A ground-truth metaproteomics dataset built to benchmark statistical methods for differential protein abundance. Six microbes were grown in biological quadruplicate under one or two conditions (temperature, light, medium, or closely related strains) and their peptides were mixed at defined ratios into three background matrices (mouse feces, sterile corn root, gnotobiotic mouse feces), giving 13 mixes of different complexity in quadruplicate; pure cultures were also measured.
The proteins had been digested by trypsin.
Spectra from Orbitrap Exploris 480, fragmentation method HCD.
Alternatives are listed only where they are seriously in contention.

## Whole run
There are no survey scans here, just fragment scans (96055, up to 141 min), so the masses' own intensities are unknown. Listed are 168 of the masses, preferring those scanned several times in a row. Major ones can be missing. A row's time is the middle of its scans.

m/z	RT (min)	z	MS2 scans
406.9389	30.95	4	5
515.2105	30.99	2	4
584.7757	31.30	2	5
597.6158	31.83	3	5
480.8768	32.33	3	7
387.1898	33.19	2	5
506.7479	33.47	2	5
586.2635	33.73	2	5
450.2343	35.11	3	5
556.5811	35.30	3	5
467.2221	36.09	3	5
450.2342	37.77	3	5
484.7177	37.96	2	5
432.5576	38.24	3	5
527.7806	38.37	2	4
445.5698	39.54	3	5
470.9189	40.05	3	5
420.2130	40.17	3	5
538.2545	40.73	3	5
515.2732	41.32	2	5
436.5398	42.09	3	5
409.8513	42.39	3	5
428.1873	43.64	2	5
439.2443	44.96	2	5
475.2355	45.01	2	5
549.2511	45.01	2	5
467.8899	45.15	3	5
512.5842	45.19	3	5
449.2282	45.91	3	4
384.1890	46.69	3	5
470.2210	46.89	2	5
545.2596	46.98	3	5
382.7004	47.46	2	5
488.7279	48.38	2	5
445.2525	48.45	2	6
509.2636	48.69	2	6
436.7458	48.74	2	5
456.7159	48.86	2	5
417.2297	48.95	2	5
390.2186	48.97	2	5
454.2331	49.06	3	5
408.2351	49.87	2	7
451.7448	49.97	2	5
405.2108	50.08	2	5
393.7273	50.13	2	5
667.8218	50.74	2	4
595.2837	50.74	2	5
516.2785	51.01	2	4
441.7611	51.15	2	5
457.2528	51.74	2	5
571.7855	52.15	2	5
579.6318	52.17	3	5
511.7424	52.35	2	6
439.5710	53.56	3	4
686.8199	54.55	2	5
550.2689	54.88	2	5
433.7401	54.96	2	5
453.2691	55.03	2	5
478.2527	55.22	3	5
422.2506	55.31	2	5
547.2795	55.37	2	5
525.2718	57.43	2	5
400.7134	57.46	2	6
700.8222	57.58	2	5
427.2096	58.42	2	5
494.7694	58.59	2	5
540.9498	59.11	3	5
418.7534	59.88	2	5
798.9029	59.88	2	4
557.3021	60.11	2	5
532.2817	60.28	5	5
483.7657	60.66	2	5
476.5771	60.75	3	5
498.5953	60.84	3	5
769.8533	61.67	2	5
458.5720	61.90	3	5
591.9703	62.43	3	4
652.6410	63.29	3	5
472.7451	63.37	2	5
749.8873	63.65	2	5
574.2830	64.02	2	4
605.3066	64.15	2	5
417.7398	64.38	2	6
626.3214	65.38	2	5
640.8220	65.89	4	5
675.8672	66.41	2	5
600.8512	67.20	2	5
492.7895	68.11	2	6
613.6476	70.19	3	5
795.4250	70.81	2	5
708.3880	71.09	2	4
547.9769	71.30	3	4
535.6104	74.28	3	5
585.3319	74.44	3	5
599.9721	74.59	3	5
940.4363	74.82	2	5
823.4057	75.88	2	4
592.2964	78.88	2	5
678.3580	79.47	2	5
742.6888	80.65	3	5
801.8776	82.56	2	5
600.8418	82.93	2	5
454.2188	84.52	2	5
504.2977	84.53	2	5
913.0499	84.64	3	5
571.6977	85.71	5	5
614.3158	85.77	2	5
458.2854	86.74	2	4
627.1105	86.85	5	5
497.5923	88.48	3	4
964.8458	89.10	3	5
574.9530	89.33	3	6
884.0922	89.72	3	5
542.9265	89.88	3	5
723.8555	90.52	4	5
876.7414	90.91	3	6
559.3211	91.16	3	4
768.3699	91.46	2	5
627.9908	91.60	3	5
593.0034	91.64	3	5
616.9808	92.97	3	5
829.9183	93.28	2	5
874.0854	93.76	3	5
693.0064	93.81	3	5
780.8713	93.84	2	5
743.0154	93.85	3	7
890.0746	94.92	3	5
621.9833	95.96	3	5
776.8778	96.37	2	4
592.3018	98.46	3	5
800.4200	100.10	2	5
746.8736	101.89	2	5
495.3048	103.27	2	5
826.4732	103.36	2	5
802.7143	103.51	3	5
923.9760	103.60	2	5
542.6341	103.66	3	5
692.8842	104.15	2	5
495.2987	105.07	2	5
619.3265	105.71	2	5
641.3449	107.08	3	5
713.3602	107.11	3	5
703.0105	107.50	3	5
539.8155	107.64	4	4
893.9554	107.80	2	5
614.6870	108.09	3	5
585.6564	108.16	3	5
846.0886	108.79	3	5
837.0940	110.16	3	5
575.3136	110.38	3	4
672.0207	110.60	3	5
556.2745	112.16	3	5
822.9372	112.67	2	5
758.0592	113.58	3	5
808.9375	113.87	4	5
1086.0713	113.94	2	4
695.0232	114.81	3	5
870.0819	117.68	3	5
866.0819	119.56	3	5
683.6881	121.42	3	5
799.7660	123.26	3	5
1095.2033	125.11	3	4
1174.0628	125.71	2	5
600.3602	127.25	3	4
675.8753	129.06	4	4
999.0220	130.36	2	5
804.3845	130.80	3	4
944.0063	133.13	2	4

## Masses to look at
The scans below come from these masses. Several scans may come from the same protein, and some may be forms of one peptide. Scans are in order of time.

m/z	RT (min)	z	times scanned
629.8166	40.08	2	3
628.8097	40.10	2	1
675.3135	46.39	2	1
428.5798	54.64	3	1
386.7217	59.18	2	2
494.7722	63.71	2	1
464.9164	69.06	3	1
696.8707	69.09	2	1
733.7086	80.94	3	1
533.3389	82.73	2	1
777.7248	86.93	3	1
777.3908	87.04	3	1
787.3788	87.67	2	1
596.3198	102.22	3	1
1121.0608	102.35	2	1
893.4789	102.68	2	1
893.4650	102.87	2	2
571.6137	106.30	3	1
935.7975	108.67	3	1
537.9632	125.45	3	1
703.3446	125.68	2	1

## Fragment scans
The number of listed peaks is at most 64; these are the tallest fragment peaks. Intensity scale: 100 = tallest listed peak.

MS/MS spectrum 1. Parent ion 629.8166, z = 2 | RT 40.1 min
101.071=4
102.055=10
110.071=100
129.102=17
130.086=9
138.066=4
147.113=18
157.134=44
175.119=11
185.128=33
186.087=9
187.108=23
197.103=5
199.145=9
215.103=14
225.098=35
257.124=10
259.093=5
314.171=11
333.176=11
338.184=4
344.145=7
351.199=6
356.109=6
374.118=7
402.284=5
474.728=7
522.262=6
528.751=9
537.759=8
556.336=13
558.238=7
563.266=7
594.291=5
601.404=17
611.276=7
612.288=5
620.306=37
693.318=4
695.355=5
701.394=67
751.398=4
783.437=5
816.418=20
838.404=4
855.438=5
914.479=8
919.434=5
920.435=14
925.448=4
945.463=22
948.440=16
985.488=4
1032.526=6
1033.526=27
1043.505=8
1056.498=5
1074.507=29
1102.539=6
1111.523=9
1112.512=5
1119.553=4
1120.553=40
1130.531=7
Fragment assignments:
175.119	y1
402.284	y3
701.394	y6
351.199	y6^2+
816.418	y7
945.463	y8
1074.507	y9
537.759	y9^2+
594.291	y10^2+
185.128	b2
314.171	b3
558.238	b5
1056.498	y9-H2O
528.751	y9-H2O^2+
157.134	a2
356.109	internal-EED-H2O
374.118	internal-EED
102.055	immonium E
Call: ALEEDPSDVKR (confidence 0.90)
Protein: 2-oxoglutarate dehydrogenase E1 component (sucA, Q1MAW4, Rhizobium johnstonii)

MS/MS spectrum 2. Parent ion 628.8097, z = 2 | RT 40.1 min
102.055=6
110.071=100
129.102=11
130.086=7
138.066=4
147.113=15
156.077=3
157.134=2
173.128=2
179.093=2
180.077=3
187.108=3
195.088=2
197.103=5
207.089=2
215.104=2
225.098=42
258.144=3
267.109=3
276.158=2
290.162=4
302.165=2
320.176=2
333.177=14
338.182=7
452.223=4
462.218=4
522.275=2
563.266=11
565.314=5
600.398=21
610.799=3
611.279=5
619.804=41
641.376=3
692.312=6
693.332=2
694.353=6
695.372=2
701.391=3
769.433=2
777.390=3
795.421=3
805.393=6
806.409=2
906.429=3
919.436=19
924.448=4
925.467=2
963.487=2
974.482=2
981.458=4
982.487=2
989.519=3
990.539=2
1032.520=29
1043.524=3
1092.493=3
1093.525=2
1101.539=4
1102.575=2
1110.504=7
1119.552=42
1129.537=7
Fragment assignments:
147.113	y1
276.158	y2
333.177	y3
462.218	y4
563.266	y5
692.312	y6
805.393	y7
919.436	y8
1032.520	y9
1119.552	y10
225.098	b2
338.182	b3
452.223	b4
565.314	b5
694.353	b6
924.448	b8
981.458	b9
1110.504	b10
129.102	y1-H2O
130.086	y1-NH3
258.144	y2-H2O
1101.539	y10-H2O
207.089	b2-H2O
777.390	b7-H2O
906.429	b8-H2O
1092.493	b10-H2O
197.103	a2
619.804	p-H2O^2+
102.055	immonium E
110.071	immonium H
Call: HSINLETEGEK (confidence 0.99)
Protein: Inner membrane-spanning protein YciB (ispZ, Q1MAL2, Rhizobium johnstonii)

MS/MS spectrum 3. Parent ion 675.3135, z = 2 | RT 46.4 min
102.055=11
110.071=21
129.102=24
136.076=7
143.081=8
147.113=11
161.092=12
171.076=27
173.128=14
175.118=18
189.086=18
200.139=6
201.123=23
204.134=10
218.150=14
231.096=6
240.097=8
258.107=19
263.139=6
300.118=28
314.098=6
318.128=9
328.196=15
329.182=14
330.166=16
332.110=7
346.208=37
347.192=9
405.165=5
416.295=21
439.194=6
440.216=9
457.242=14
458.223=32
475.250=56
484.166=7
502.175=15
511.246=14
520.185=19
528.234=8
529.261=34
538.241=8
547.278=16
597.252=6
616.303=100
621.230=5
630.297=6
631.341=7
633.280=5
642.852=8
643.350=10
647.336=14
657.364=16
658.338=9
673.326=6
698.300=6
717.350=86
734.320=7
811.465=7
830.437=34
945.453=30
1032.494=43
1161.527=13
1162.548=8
Fragment assignments:
175.118	y1
616.303	y6
717.350	y7
830.437	y8
945.453	y9
1032.494	y10
1161.527	y11
189.086	b2
318.128	b3
405.165	b4
520.185	b5
633.280	b6
734.320	b7
171.076	b2-H2O
300.118	b3-H2O
502.175	b5-H2O
161.092	a2
143.081	internal-AA
231.096	internal-TE
258.107	internal-AAD
314.098	internal-ESD-H2O
330.166	internal-DIT
332.110	internal-ESD
102.055	immonium E
Call: STESDITPSAADR (confidence 0.99)
Protein: Inner membrane-spanning protein YciB (ispZ, Q1MAL2, Rhizobium johnstonii)

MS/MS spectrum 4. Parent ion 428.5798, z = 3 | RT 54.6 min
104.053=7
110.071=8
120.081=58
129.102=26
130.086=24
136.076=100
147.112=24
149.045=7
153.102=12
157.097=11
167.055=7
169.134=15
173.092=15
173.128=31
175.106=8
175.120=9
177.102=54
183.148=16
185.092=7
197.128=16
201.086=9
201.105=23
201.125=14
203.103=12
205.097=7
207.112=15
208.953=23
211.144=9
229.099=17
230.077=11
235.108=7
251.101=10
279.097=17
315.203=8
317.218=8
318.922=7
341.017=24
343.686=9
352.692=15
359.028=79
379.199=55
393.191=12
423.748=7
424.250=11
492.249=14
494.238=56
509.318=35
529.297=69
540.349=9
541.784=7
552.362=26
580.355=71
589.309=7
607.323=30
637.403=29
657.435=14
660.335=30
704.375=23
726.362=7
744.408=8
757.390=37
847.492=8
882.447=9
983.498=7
Fragment assignments:
175.120	y1
393.191	y3
494.238	y4
607.323	y5
704.375	y6
352.692	y6^2+
509.318	b5
580.355	b6
589.309	y5-H2O
343.686	y6-H2O^2+
552.362	a6
104.053	immonium M
Call: LRPAAAPLTSMR (confidence 0.99)
Protein: 2-octaprenyl-6-methoxyphenyl hydroxylase (A4A59_23690, A0A154IF19, Rhizobium leguminosarum)

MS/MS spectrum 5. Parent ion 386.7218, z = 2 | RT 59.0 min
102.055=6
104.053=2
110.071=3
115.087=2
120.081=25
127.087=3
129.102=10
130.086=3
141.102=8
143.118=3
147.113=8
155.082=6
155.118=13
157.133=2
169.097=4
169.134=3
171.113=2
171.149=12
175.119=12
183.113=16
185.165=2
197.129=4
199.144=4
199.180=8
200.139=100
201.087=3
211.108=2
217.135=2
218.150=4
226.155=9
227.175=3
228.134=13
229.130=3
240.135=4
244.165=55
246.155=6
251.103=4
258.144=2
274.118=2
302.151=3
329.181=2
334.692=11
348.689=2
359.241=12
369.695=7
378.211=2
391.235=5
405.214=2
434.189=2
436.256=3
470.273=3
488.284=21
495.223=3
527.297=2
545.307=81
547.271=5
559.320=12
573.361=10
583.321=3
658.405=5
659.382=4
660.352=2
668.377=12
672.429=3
Fragment assignments:
147.113	y1
244.165	y2
391.235	y3
488.284	y4
545.307	y5
228.134	b2
129.102	y1-H2O
130.086	y1-NH3
226.155	y2-H2O
470.273	y4-H2O
211.108	b2-NH3
200.139	a2
378.211	p-NH3^2+
127.087	internal-GP-CO
143.118	internal-IG-CO
155.082	internal-GP
171.113	internal-IG
302.151	internal-GPF
120.081	immonium F
Call: NIGPFPK (confidence 0.98)
Protein: Xylose transport system permease protein XylH (RL3615, Q1MD73, Rhizobium johnstonii)

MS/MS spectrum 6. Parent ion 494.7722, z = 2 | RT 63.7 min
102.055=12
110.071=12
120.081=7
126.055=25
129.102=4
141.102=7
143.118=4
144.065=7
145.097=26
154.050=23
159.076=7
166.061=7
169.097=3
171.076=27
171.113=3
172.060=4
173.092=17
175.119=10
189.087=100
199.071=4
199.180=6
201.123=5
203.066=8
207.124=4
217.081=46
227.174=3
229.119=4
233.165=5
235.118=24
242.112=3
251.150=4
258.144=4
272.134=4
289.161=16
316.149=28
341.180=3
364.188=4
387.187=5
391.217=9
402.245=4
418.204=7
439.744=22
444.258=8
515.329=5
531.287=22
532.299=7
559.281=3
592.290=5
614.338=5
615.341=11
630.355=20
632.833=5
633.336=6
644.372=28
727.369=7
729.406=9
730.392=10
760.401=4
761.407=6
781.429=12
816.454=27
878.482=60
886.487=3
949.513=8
Fragment assignments:
175.119	y1
289.161	y2
402.245	y3
515.329	y4
630.355	y5
816.454	y7
173.092	b2
272.134	y2-NH3
242.112	b3-H2O
341.180	b4-H2O
145.097	a2
Call: TASVDILNR (confidence 0.50) or TASVDLLNR (confidence 0.50)
Leucine and isoleucine cannot be told apart here.
Protein: 2-octaprenyl-6-methoxyphenyl hydroxylase (A4A59_23690, A0A154IF19, Rhizobium leguminosarum)
Further peaks fit a co-eluting peptide: SESDLAPHLIENR, charge 3, m/z 494.25; its peaks: b2 217.081, y3 418.204, y4 531.287, y5 644.372, y6 781.429, y7 878.482, y8 949.513

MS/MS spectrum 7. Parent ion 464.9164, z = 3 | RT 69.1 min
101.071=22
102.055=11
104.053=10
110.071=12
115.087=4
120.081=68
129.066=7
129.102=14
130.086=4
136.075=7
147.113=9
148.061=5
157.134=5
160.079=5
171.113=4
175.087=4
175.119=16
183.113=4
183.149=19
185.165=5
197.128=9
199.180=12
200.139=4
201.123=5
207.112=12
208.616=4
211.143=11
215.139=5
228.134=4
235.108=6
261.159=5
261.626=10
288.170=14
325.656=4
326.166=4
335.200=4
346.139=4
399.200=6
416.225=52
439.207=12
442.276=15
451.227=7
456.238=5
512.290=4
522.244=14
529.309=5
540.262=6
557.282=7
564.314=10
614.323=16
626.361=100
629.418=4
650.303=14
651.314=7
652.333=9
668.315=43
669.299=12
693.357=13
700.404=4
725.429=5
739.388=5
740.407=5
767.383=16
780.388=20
Fragment assignments:
175.119	y1
416.225	y4
208.616	y4^2+
529.309	y5
626.361	y6
725.429	y7
439.207	b4
668.315	b6
767.383	b7
399.200	y4-NH3
522.244	b5-H2O
261.626	b5-H2O^2+
650.303	b6-H2O
325.656	b6-H2O^2+
739.388	a7
183.149	internal-PL-CO
197.128	internal-VP
200.139	internal-QV-CO
211.143	internal-PL
228.134	internal-QV
101.071	immonium Q
110.071	immonium H
120.081	immonium F
Call: HGPFTQVPLPGSR (confidence 0.99)
Protein: 2-octaprenyl-6-methoxyphenyl hydroxylase (A4A59_23690, A0A154IF19, Rhizobium leguminosarum)
Further peaks fit a co-eluting peptide: FSEIFER, charge 2, m/z 464.23; its peaks: b2 235.108, y3 451.227, y4 564.314, y5 693.357, y6 780.388

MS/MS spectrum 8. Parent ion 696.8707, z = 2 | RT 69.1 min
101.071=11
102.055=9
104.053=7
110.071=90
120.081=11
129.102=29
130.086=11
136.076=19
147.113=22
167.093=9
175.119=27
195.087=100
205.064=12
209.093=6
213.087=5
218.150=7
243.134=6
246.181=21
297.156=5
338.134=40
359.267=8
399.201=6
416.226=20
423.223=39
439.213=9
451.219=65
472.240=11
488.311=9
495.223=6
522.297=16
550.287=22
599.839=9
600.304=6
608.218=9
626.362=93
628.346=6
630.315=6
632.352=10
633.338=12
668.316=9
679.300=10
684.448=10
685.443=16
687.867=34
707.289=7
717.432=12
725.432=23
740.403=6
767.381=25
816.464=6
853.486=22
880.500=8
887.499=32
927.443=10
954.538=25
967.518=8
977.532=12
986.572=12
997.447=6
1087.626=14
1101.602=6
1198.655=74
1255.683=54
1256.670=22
The same neutral mass as scan 7, in a different charge state and at about the same time. The peaks in common include that scan's b4, b6, b7, y1, y4, y6 and y7.
Fragment assignments:
175.119	y1
416.226	y4
626.362	y6
725.432	y7
853.486	y8
954.538	y9
1101.602	y10
1198.655	y11
599.839	y11^2+
1255.683	y12
628.346	y12^2+
195.087	b2
439.213	b4
668.316	b6
767.381	b7
977.532	b9
399.201	y4-NH3
167.093	a2
687.867	p-H2O^2+
101.071	immonium Q
110.071	immonium H
120.081	immonium F
Call: HGPFTQVPLPGSR (confidence 0.99)
Protein: 2-octaprenyl-6-methoxyphenyl hydroxylase (A4A59_23690, A0A154IF19, Rhizobium leguminosarum)

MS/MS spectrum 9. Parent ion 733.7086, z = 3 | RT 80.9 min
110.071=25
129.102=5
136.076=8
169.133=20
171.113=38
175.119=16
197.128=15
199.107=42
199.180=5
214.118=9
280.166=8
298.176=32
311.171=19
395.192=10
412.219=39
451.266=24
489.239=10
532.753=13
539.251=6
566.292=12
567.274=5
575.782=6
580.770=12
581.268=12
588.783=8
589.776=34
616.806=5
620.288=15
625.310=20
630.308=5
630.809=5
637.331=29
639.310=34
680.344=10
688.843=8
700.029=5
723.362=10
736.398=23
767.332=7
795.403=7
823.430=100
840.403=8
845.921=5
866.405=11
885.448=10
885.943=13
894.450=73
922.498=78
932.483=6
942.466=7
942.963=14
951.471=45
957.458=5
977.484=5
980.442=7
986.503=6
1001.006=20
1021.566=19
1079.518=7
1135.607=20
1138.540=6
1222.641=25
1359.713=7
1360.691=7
Fragment assignments:
175.119	y1
451.266	y3
566.292	y4
637.331	y5
736.398	y6
823.430	y7
922.498	y8
1021.566	y9
1135.607	y10
1222.641	y11
1359.713	y12
795.403	y14^2+
845.921	y15^2+
894.450	y16^2+
951.471	y17^2+
1001.006	y18^2+
199.107	b2
298.176	b3
412.219	b4
840.403	b8
489.239	b9^2+
532.753	b10^2+
589.776	b11^2+
639.310	b12^2+
688.843	b13^2+
885.448	y16-H2O^2+
885.943	y16-NH3^2+
942.466	y17-H2O^2+
942.963	y17-NH3^2+
280.166	b3-H2O
395.192	b4-NH3
580.770	b11-H2O^2+
630.308	b12-H2O^2+
866.405	b17-NH3^2+
171.113	a2
169.133	internal-PV-CO
197.128	internal-PV
214.118	internal-VN
311.171	internal-PVN
110.071	immonium H
136.076	immonium Y
581.268	b11-H2O^2+ 13C
630.809	b12-H2O^2+ 13C
Call: TPVNPTTEHSNVVSVADYIR (confidence 0.98)
Protein: Xylose transport system permease protein XylH (RL3615, Q1MD73, Rhizobium johnstonii)

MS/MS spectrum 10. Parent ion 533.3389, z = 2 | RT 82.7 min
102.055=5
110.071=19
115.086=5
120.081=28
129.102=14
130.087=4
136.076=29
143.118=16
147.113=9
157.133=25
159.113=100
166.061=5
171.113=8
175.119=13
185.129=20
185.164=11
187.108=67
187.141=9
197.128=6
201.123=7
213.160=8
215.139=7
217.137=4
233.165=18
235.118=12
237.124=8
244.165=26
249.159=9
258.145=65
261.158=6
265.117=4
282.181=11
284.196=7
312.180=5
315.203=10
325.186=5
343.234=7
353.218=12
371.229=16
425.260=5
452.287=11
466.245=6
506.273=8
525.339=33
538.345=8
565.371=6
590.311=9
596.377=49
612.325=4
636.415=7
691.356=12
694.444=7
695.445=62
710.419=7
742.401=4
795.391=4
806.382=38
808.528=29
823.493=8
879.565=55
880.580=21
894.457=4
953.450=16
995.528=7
Fragment assignments:
147.113	y1
244.165	y2
315.203	y3
525.339	y5
596.377	y6
695.445	y7
808.528	y8
879.565	y9
187.108	b2
258.145	b3
371.229	b4
129.102	y1-H2O
130.087	y1-NH3
353.218	b4-H2O
452.287	b5-H2O
159.113	a2
343.234	a4
143.118	internal-VA-CO
157.133	internal-AL-CO
171.113	internal-VA
185.129	internal-AL
185.164	internal-LV-CO
213.160	internal-LV
282.181	internal-APL
284.196	internal-VAL
Call: SVALVAPLAPK (confidence 0.99)
Protein: 2-octaprenyl-6-methoxyphenyl hydroxylase (A4A59_23690, A0A154IF19, Rhizobium leguminosarum)
Further peaks fit a co-eluting peptide: IFDTGGMLGR, charge 2, m/z 533.77; its peaks: y1 175.119, b2 261.158, y6 590.311, y7 691.356, y8 806.382, y9 953.450

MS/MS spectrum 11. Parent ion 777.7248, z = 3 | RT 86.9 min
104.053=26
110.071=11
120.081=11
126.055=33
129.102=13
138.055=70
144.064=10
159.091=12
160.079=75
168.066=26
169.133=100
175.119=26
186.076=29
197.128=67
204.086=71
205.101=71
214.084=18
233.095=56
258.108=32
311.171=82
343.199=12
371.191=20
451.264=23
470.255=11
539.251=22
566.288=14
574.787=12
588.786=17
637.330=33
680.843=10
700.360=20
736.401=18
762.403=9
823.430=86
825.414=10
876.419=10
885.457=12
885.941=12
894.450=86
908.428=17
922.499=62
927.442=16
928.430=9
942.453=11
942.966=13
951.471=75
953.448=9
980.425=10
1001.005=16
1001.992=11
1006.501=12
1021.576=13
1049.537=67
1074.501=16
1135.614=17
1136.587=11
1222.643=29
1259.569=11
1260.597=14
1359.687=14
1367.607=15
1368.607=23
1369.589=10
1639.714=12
Fragment assignments:
175.119	y1
451.264	y3
566.288	y4
637.330	y5
736.401	y6
823.430	y7
922.499	y8
1021.576	y9
1135.614	y10
1222.643	y11
894.450	y16^2+
951.471	y17^2+
1001.005	y18^2+
1049.537	y19^2+
233.095	b2
885.941	y16-NH3^2+
942.966	y17-NH3^2+
953.448	b9-H2O
205.101	a2
169.133	internal-PV-CO
197.128	internal-PV
311.171	internal-PVN
104.053	immonium M
110.071	immonium H
Call: MTPVNPTTEHSNVVSVADYIR via the M+1 peak (confidence 0.99)
Protein: Xylose transport system permease protein XylH (RL3615, Q1MD73, Rhizobium johnstonii)

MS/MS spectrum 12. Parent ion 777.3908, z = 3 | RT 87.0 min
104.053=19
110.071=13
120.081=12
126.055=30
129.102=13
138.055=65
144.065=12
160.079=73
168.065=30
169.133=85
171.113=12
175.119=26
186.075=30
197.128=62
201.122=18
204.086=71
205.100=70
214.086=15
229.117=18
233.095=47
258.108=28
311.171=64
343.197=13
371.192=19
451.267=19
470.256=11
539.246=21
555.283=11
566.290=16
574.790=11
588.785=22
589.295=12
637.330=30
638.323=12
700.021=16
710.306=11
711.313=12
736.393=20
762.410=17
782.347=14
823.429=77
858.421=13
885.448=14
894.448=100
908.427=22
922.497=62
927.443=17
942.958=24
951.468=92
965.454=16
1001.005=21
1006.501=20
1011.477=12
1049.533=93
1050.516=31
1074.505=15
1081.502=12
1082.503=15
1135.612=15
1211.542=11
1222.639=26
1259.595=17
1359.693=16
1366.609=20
Relative to scan 9, this peptide measures about 131.05 Da heavier. The peaks in common include that scan's y7, y8, y10, y11, y12, y16^2+, y17^2+ and y18^2+.
Fragment assignments:
175.119	y1
451.267	y3
566.290	y4
637.330	y5
736.393	y6
823.429	y7
922.497	y8
1135.612	y10
1222.639	y11
1359.693	y12
894.448	y16^2+
951.468	y17^2+
1001.005	y18^2+
1049.533	y19^2+
700.021	y19^3+
233.095	b2
885.448	y16-H2O^2+
942.958	y17-NH3^2+
205.100	a2
169.133	internal-PV-CO
171.113	internal-VA
197.128	internal-PV
311.171	internal-PVN
104.053	immonium M
110.071	immonium H
Call: MTPVNPTTEHSNVVSVADYIR (confidence 0.99)
Protein: Xylose transport system permease protein XylH (RL3615, Q1MD73, Rhizobium johnstonii)

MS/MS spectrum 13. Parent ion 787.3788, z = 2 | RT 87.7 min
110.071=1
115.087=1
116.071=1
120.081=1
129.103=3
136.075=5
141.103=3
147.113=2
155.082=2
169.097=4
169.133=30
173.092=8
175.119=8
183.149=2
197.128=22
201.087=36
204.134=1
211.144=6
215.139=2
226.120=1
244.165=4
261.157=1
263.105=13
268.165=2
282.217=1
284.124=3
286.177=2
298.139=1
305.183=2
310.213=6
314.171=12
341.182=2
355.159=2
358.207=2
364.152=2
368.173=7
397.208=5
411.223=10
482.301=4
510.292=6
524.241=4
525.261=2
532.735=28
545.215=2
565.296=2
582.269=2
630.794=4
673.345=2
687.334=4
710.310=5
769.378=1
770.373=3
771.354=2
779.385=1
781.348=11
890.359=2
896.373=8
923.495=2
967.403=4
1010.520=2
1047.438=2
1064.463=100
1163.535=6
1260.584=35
Fragment assignments:
175.119	y1
524.241	y4
710.310	y6
781.348	y7
896.373	y8
967.403	y9
1064.463	y10
532.735	y10^2+
1163.535	y11
582.269	y11^2+
1260.584	y12
630.794	y12^2+
687.334	y13^2+
201.087	b2
314.171	b3
411.223	b4
510.292	b5
1047.438	y10-NH3
173.092	a2
286.177	a3
141.103	internal-PA-CO
169.097	internal-PA
169.133	internal-PV-CO
183.149	internal-LP-CO
197.128	internal-PV
211.144	internal-LP
268.165	internal-VPA
284.124	internal-PAD
310.213	internal-LPV
355.159	internal-PADA
364.152	internal-ESF
120.081	immonium F
Call: AELPVPADAGESFDR (confidence 0.80) or AELPVPADAGDSFER (confidence 0.20)
The fragments do not clearly separate these candidates.
Protein: 2-octaprenyl-6-methoxyphenyl hydroxylase (A4A59_23690, A0A154IF19, Rhizobium leguminosarum), if the peptide is right

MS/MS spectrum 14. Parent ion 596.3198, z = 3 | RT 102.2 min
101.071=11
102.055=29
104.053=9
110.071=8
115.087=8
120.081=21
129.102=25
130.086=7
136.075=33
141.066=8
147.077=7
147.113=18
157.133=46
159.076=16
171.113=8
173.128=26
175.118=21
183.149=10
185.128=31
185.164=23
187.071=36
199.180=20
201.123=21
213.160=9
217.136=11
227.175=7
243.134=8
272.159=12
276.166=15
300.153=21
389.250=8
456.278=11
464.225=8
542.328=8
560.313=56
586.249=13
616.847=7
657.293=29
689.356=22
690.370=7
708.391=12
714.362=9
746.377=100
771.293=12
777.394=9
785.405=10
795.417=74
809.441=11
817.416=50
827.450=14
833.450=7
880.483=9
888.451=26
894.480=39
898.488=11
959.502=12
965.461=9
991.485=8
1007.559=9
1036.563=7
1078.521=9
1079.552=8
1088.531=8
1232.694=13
Fragment assignments:
175.118	y1
276.166	y2
389.250	y3
560.313	y5
689.356	y6
746.377	y7
817.416	y8
888.451	y9
1088.531	y11
185.128	b2
456.278	b5
827.450	b8
898.488	b9
809.441	b8-H2O
880.483	b9-H2O
157.133	a2
272.159	internal-LTG
102.055	immonium E
Call: ALTGILEEAAAGEGNITR via the M+1 peak (confidence 0.99)
Protein: 2-octaprenyl-6-methoxyphenyl hydroxylase (A4A59_23690, A0A154IF19, Rhizobium leguminosarum)

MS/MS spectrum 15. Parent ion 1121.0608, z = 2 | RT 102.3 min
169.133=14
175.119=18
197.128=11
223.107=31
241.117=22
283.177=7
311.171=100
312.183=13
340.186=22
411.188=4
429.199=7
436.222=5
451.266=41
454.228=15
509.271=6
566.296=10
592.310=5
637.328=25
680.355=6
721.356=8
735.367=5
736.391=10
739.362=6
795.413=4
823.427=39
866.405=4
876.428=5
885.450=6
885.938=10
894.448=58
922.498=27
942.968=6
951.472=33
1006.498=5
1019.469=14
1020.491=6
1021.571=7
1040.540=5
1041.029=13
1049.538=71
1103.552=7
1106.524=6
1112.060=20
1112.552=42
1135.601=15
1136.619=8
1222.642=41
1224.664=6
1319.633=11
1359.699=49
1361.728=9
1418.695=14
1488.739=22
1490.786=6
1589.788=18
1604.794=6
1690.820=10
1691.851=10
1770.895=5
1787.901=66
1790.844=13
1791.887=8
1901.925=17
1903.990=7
Relative to scan 9, this peptide measures about 42.00 Da heavier. The peaks in common include scan 9's y8, y9, y10, y11, y12, y14^2+, y16^2+ and y17^2+. Shifted by that mass: that scan's b2 to 241.117, b3 to 340.186, b4 to 454.228.
Fragment assignments:
175.119	y1
451.266	y3
566.296	y4
637.328	y5
736.391	y6
823.427	y7
922.498	y8
1021.571	y9
1135.601	y10
1222.642	y11
1359.699	y12
680.355	y12^2+
1488.739	y13
1589.788	y14
795.413	y14^2+
1690.820	y15
1787.901	y16
894.448	y16^2+
1901.925	y17
951.472	y17^2+
1049.538	y19^2+
241.117	b2
340.186	b3
454.228	b4
1019.469	b9
1106.524	b10
1319.633	b12
1418.695	b13
1604.794	b15
1790.844	b17
1770.895	y16-NH3
885.450	y16-H2O^2+
885.938	y16-NH3^2+
942.968	y17-NH3^2+
1040.540	y19-H2O^2+
1041.029	y19-NH3^2+
223.107	b2-H2O
436.222	b4-H2O
735.367	b7-H2O
1112.060	p-H2O^2+
1112.552	p-NH3^2+
169.133	internal-PV-CO
197.128	internal-PV
311.171	internal-PVN
429.199	internal-PTTE
509.271	internal-PVNPT
Call: [Acetyl]-TPVNPTTEHSNVVSVADYIR (confidence 0.99)
Protein: Xylose transport system permease protein XylH (RL3615, Q1MD73, Rhizobium johnstonii)

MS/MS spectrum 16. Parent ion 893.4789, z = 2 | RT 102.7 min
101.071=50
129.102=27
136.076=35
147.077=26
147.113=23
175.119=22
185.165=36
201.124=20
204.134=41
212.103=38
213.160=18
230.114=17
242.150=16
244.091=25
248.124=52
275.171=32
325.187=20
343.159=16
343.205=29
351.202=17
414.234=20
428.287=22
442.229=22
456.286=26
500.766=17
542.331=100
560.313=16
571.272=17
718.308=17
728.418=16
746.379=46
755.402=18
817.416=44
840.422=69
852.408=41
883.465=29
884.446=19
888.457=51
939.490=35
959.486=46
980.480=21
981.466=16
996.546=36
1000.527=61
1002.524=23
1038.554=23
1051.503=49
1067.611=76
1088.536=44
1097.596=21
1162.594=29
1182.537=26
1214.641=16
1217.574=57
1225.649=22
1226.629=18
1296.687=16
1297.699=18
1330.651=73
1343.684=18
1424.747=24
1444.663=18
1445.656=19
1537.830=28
Fragment assignments:
175.119	y1
560.313	y5
746.379	y7
817.416	y8
888.457	y9
959.486	y10
1088.536	y11
1217.574	y12
1330.651	y13
456.286	b5
1097.596	b12
1226.629	b13
325.187	b4-H2O
428.287	a5
244.091	internal-GEG
343.159	internal-EAAA
Call: ALTGILEEAAAGEGNITR (confidence 0.90)
Protein: 2-octaprenyl-6-methoxyphenyl hydroxylase (A4A59_23690, A0A154IF19, Rhizobium leguminosarum)
Further peaks fit a co-eluting peptide: RLDADLAQITQAQITQ, charge 2, m/z 892.97; its peaks: y1 147.077, y2 248.124, b7 755.402, b8 883.465, b9 996.546, b11 1225.649, b12 1296.687, b13 1424.747, b14 1537.830

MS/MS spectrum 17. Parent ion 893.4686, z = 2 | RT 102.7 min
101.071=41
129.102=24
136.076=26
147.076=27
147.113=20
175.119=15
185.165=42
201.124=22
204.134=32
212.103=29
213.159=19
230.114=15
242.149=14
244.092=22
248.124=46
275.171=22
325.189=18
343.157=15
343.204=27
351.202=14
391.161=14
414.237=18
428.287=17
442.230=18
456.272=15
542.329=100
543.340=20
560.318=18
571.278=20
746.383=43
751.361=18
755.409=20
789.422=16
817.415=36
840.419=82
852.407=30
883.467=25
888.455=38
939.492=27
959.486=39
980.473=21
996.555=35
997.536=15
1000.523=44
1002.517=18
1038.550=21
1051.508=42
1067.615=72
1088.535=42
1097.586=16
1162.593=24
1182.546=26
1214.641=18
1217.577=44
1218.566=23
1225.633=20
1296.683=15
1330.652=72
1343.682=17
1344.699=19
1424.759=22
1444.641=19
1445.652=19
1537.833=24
Same precursor as scan 16 and at about the same time. The peaks in common include that scan's y5, y7, y8, y9, y10, y11, y12 and y13.
Fragment assignments:
175.119	y1
560.318	y5
746.383	y7
817.415	y8
888.455	y9
959.486	y10
1088.535	y11
1217.577	y12
1330.652	y13
343.204	b4
1097.586	b12
325.189	b4-H2O
244.092	internal-GEG
Call: ALTGILEEAAAGEGNITR (confidence 0.99)
Protein: 2-octaprenyl-6-methoxyphenyl hydroxylase (A4A59_23690, A0A154IF19, Rhizobium leguminosarum)
Further peaks fit a co-eluting peptide: RLDADLAQITQAQITQ, charge 2, m/z 892.97; its peaks: y1 147.076, y2 248.124, b7 755.409, b8 883.467, b9 996.555, b13 1424.759, b14 1537.833

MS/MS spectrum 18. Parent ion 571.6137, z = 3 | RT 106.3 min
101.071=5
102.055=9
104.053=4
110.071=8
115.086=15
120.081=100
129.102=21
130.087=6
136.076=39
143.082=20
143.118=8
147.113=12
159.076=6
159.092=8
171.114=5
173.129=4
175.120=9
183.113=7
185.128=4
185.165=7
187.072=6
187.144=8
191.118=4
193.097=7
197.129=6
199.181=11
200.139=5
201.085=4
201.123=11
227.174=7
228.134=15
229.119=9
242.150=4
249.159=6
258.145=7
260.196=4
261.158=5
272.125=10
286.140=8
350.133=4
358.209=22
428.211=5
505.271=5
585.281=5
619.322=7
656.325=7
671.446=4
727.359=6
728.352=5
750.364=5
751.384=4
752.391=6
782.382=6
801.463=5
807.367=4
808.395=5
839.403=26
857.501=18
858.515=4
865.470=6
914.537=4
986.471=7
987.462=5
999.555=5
Fragment assignments:
147.113	y1
261.158	y2
358.209	y3
505.271	y4
619.322	y5
782.382	y6
839.403	y7
986.471	y8
143.082	b2
272.125	b3
428.211	b5
656.325	b7
727.359	b8
129.102	y1-H2O
130.087	y1-NH3
115.086	a2
143.118	internal-GL-CO
159.076	internal-DA-CO
171.114	internal-GL
187.072	internal-DA
201.123	internal-EV-CO
229.119	internal-EV
286.140	internal-EVG
102.055	immonium E
120.081	immonium F
136.076	immonium Y
Call: AAEVGLDAFGYNFPNK (confidence 0.99)
Protein: 2-octaprenyl-6-methoxyphenyl hydroxylase (A4A59_23690, A0A154IF19, Rhizobium leguminosarum)

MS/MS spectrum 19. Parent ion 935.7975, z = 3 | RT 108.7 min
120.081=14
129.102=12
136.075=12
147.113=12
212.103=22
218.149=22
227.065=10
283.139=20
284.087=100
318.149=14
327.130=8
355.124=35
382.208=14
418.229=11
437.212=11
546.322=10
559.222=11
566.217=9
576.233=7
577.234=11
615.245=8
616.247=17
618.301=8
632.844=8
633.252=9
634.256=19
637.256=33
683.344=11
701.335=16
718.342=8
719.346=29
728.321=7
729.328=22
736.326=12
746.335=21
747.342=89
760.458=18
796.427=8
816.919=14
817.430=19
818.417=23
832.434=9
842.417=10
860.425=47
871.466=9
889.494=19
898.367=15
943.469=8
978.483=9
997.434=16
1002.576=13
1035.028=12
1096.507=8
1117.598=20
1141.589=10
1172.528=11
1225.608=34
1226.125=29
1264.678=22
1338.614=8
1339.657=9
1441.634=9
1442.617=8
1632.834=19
Fragment assignments: nothing assigned
Call: no peptide assigned

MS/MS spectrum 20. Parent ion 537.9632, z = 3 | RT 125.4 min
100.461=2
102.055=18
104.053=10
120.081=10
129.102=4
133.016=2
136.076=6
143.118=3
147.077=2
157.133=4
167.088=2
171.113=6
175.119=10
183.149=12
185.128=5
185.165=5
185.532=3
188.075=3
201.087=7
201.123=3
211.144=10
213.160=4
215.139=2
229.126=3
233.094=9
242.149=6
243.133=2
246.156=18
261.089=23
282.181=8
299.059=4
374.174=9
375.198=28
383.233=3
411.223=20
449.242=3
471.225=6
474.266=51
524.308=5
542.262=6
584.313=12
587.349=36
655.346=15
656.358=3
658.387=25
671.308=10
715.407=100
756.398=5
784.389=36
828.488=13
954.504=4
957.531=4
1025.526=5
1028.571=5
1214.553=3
Fragment assignments:
175.119	y1
246.156	y2
375.198	y3
474.266	y4
587.349	y5
658.387	y6
715.407	y7
828.488	y8
957.531	y9
1028.571	y10
261.089	b2
374.174	b3
471.225	b4
584.313	b5
655.346	b6
784.389	b7
1025.526	b10
229.126	y2-NH3
233.094	a2
756.398	a7
143.118	internal-LG-CO
157.133	internal-LA-CO
171.113	internal-LG
183.149	internal-LP-CO
185.128	internal-LA
185.165	internal-LV-CO
201.087	internal-AE
211.144	internal-LP
213.160	internal-LV
215.139	internal-EL-CO
242.149	internal-LGA
243.133	internal-EL
282.181	internal-PLA
411.223	internal-PLAE
524.308	internal-PLAEL
102.055	immonium E
104.053	immonium M
Call: MELPLAELGALVEAR (confidence 0.99)
Protein: 2-octaprenyl-6-methoxyphenyl hydroxylase (A4A59_23690, A0A154IF19, Rhizobium leguminosarum)

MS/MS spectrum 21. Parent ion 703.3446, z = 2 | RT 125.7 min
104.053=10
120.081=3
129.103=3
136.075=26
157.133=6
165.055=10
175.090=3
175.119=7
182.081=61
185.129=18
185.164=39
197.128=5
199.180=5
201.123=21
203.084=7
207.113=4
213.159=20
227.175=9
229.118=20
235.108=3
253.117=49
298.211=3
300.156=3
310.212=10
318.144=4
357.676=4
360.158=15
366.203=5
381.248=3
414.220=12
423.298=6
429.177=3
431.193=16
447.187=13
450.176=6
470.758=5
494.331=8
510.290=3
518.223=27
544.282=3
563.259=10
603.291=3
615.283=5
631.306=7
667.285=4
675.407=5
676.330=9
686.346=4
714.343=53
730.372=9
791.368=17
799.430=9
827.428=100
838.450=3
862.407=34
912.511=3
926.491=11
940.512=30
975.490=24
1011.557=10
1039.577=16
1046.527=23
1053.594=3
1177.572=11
Fragment assignments:
175.119	y1
450.176	y3
563.259	y4
791.368	y6
862.407	y7
975.490	y8
1046.527	y9
1177.572	y10
229.118	b2
360.158	b3
431.193	b4
544.282	b5
201.123	a2
300.156	internal-LAD
104.053	immonium M
Call: DIMALADILC[Carbamidomethyl]DR (confidence 0.99)
Protein: 2-octaprenyl-6-methoxyphenyl hydroxylase (A4A59_23690, A0A154IF19, Rhizobium leguminosarum)

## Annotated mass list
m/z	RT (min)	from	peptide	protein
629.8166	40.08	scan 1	ALEEDPSDVKR	sucA
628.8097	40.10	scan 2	HSINLETEGEK	ispZ
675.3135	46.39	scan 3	STESDITPSAADR	ispZ
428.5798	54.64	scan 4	LRPAAAPLTSMR	2-octaprenyl-6-methoxyphenyl hydroxylase (A0A154IF19)
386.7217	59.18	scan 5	NIGPFPK	Xylose transport system permease protein XylH (Q1MD73)
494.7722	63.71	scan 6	TASVDILNR (I or L uncertain)	2-octaprenyl-6-methoxyphenyl hydroxylase (A0A154IF19)
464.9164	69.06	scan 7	HGPFTQVPLPGSR	2-octaprenyl-6-methoxyphenyl hydroxylase (A0A154IF19)
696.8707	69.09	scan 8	HGPFTQVPLPGSR	2-octaprenyl-6-methoxyphenyl hydroxylase (A0A154IF19)
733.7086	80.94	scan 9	TPVNPTTEHSNVVSVADYIR	Xylose transport system permease protein XylH (Q1MD73)
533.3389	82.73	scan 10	SVALVAPLAPK	2-octaprenyl-6-methoxyphenyl hydroxylase (A0A154IF19)
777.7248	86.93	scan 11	MTPVNPTTEHSNVVSVADYIR via the M+1 peak	Xylose transport system permease protein XylH (Q1MD73)
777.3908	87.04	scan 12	MTPVNPTTEHSNVVSVADYIR	Xylose transport system permease protein XylH (Q1MD73)
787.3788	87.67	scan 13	AELPVPADAGESFDR (uncertain)	2-octaprenyl-6-methoxyphenyl hydroxylase (A0A154IF19), if the peptide is right
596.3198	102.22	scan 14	ALTGILEEAAAGEGNITR via the M+1 peak	2-octaprenyl-6-methoxyphenyl hydroxylase (A0A154IF19)
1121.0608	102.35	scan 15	[Acetyl]-TPVNPTTEHSNVVSVADYIR	Xylose transport system permease protein XylH (Q1MD73)
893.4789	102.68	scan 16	ALTGILEEAAAGEGNITR	2-octaprenyl-6-methoxyphenyl hydroxylase (A0A154IF19)
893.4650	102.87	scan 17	ALTGILEEAAAGEGNITR	2-octaprenyl-6-methoxyphenyl hydroxylase (A0A154IF19)
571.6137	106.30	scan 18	AAEVGLDAFGYNFPNK	2-octaprenyl-6-methoxyphenyl hydroxylase (A0A154IF19)
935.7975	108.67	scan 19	no label	-
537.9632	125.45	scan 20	MELPLAELGALVEAR	2-octaprenyl-6-methoxyphenyl hydroxylase (A0A154IF19)
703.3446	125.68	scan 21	DIMALADILC[Carbamidomethyl]DR	2-octaprenyl-6-methoxyphenyl hydroxylase (A0A154IF19)

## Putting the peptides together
- Scans 2 and 3: 2 peptides of Inner membrane-spanning protein YciB (ispZ, Q1MAL2, Rhizobium johnstonii). These scans cover residues 2-14 and 204-214 of its 214 residues.
- Scans 4, 6, 7, 8, 10, 14, 16, 17, 18, 20 and 21: 8 peptides of 2-octaprenyl-6-methoxyphenyl hydroxylase (A4A59_23690, A0A154IF19, Rhizobium leguminosarum). These scans cover residues 28-38, 63-74, 92-125, 204-216, 232-246, 302-313 and 338-346 of its 403 residues. Scan 13 may belong here too.
- Scans 5, 9, 11, 12 and 15: 3 peptides of Xylose transport system permease protein XylH (RL3615, Q1MD73, Rhizobium johnstonii). These scans cover residues 1-21 and 158-164 of its 401 residues.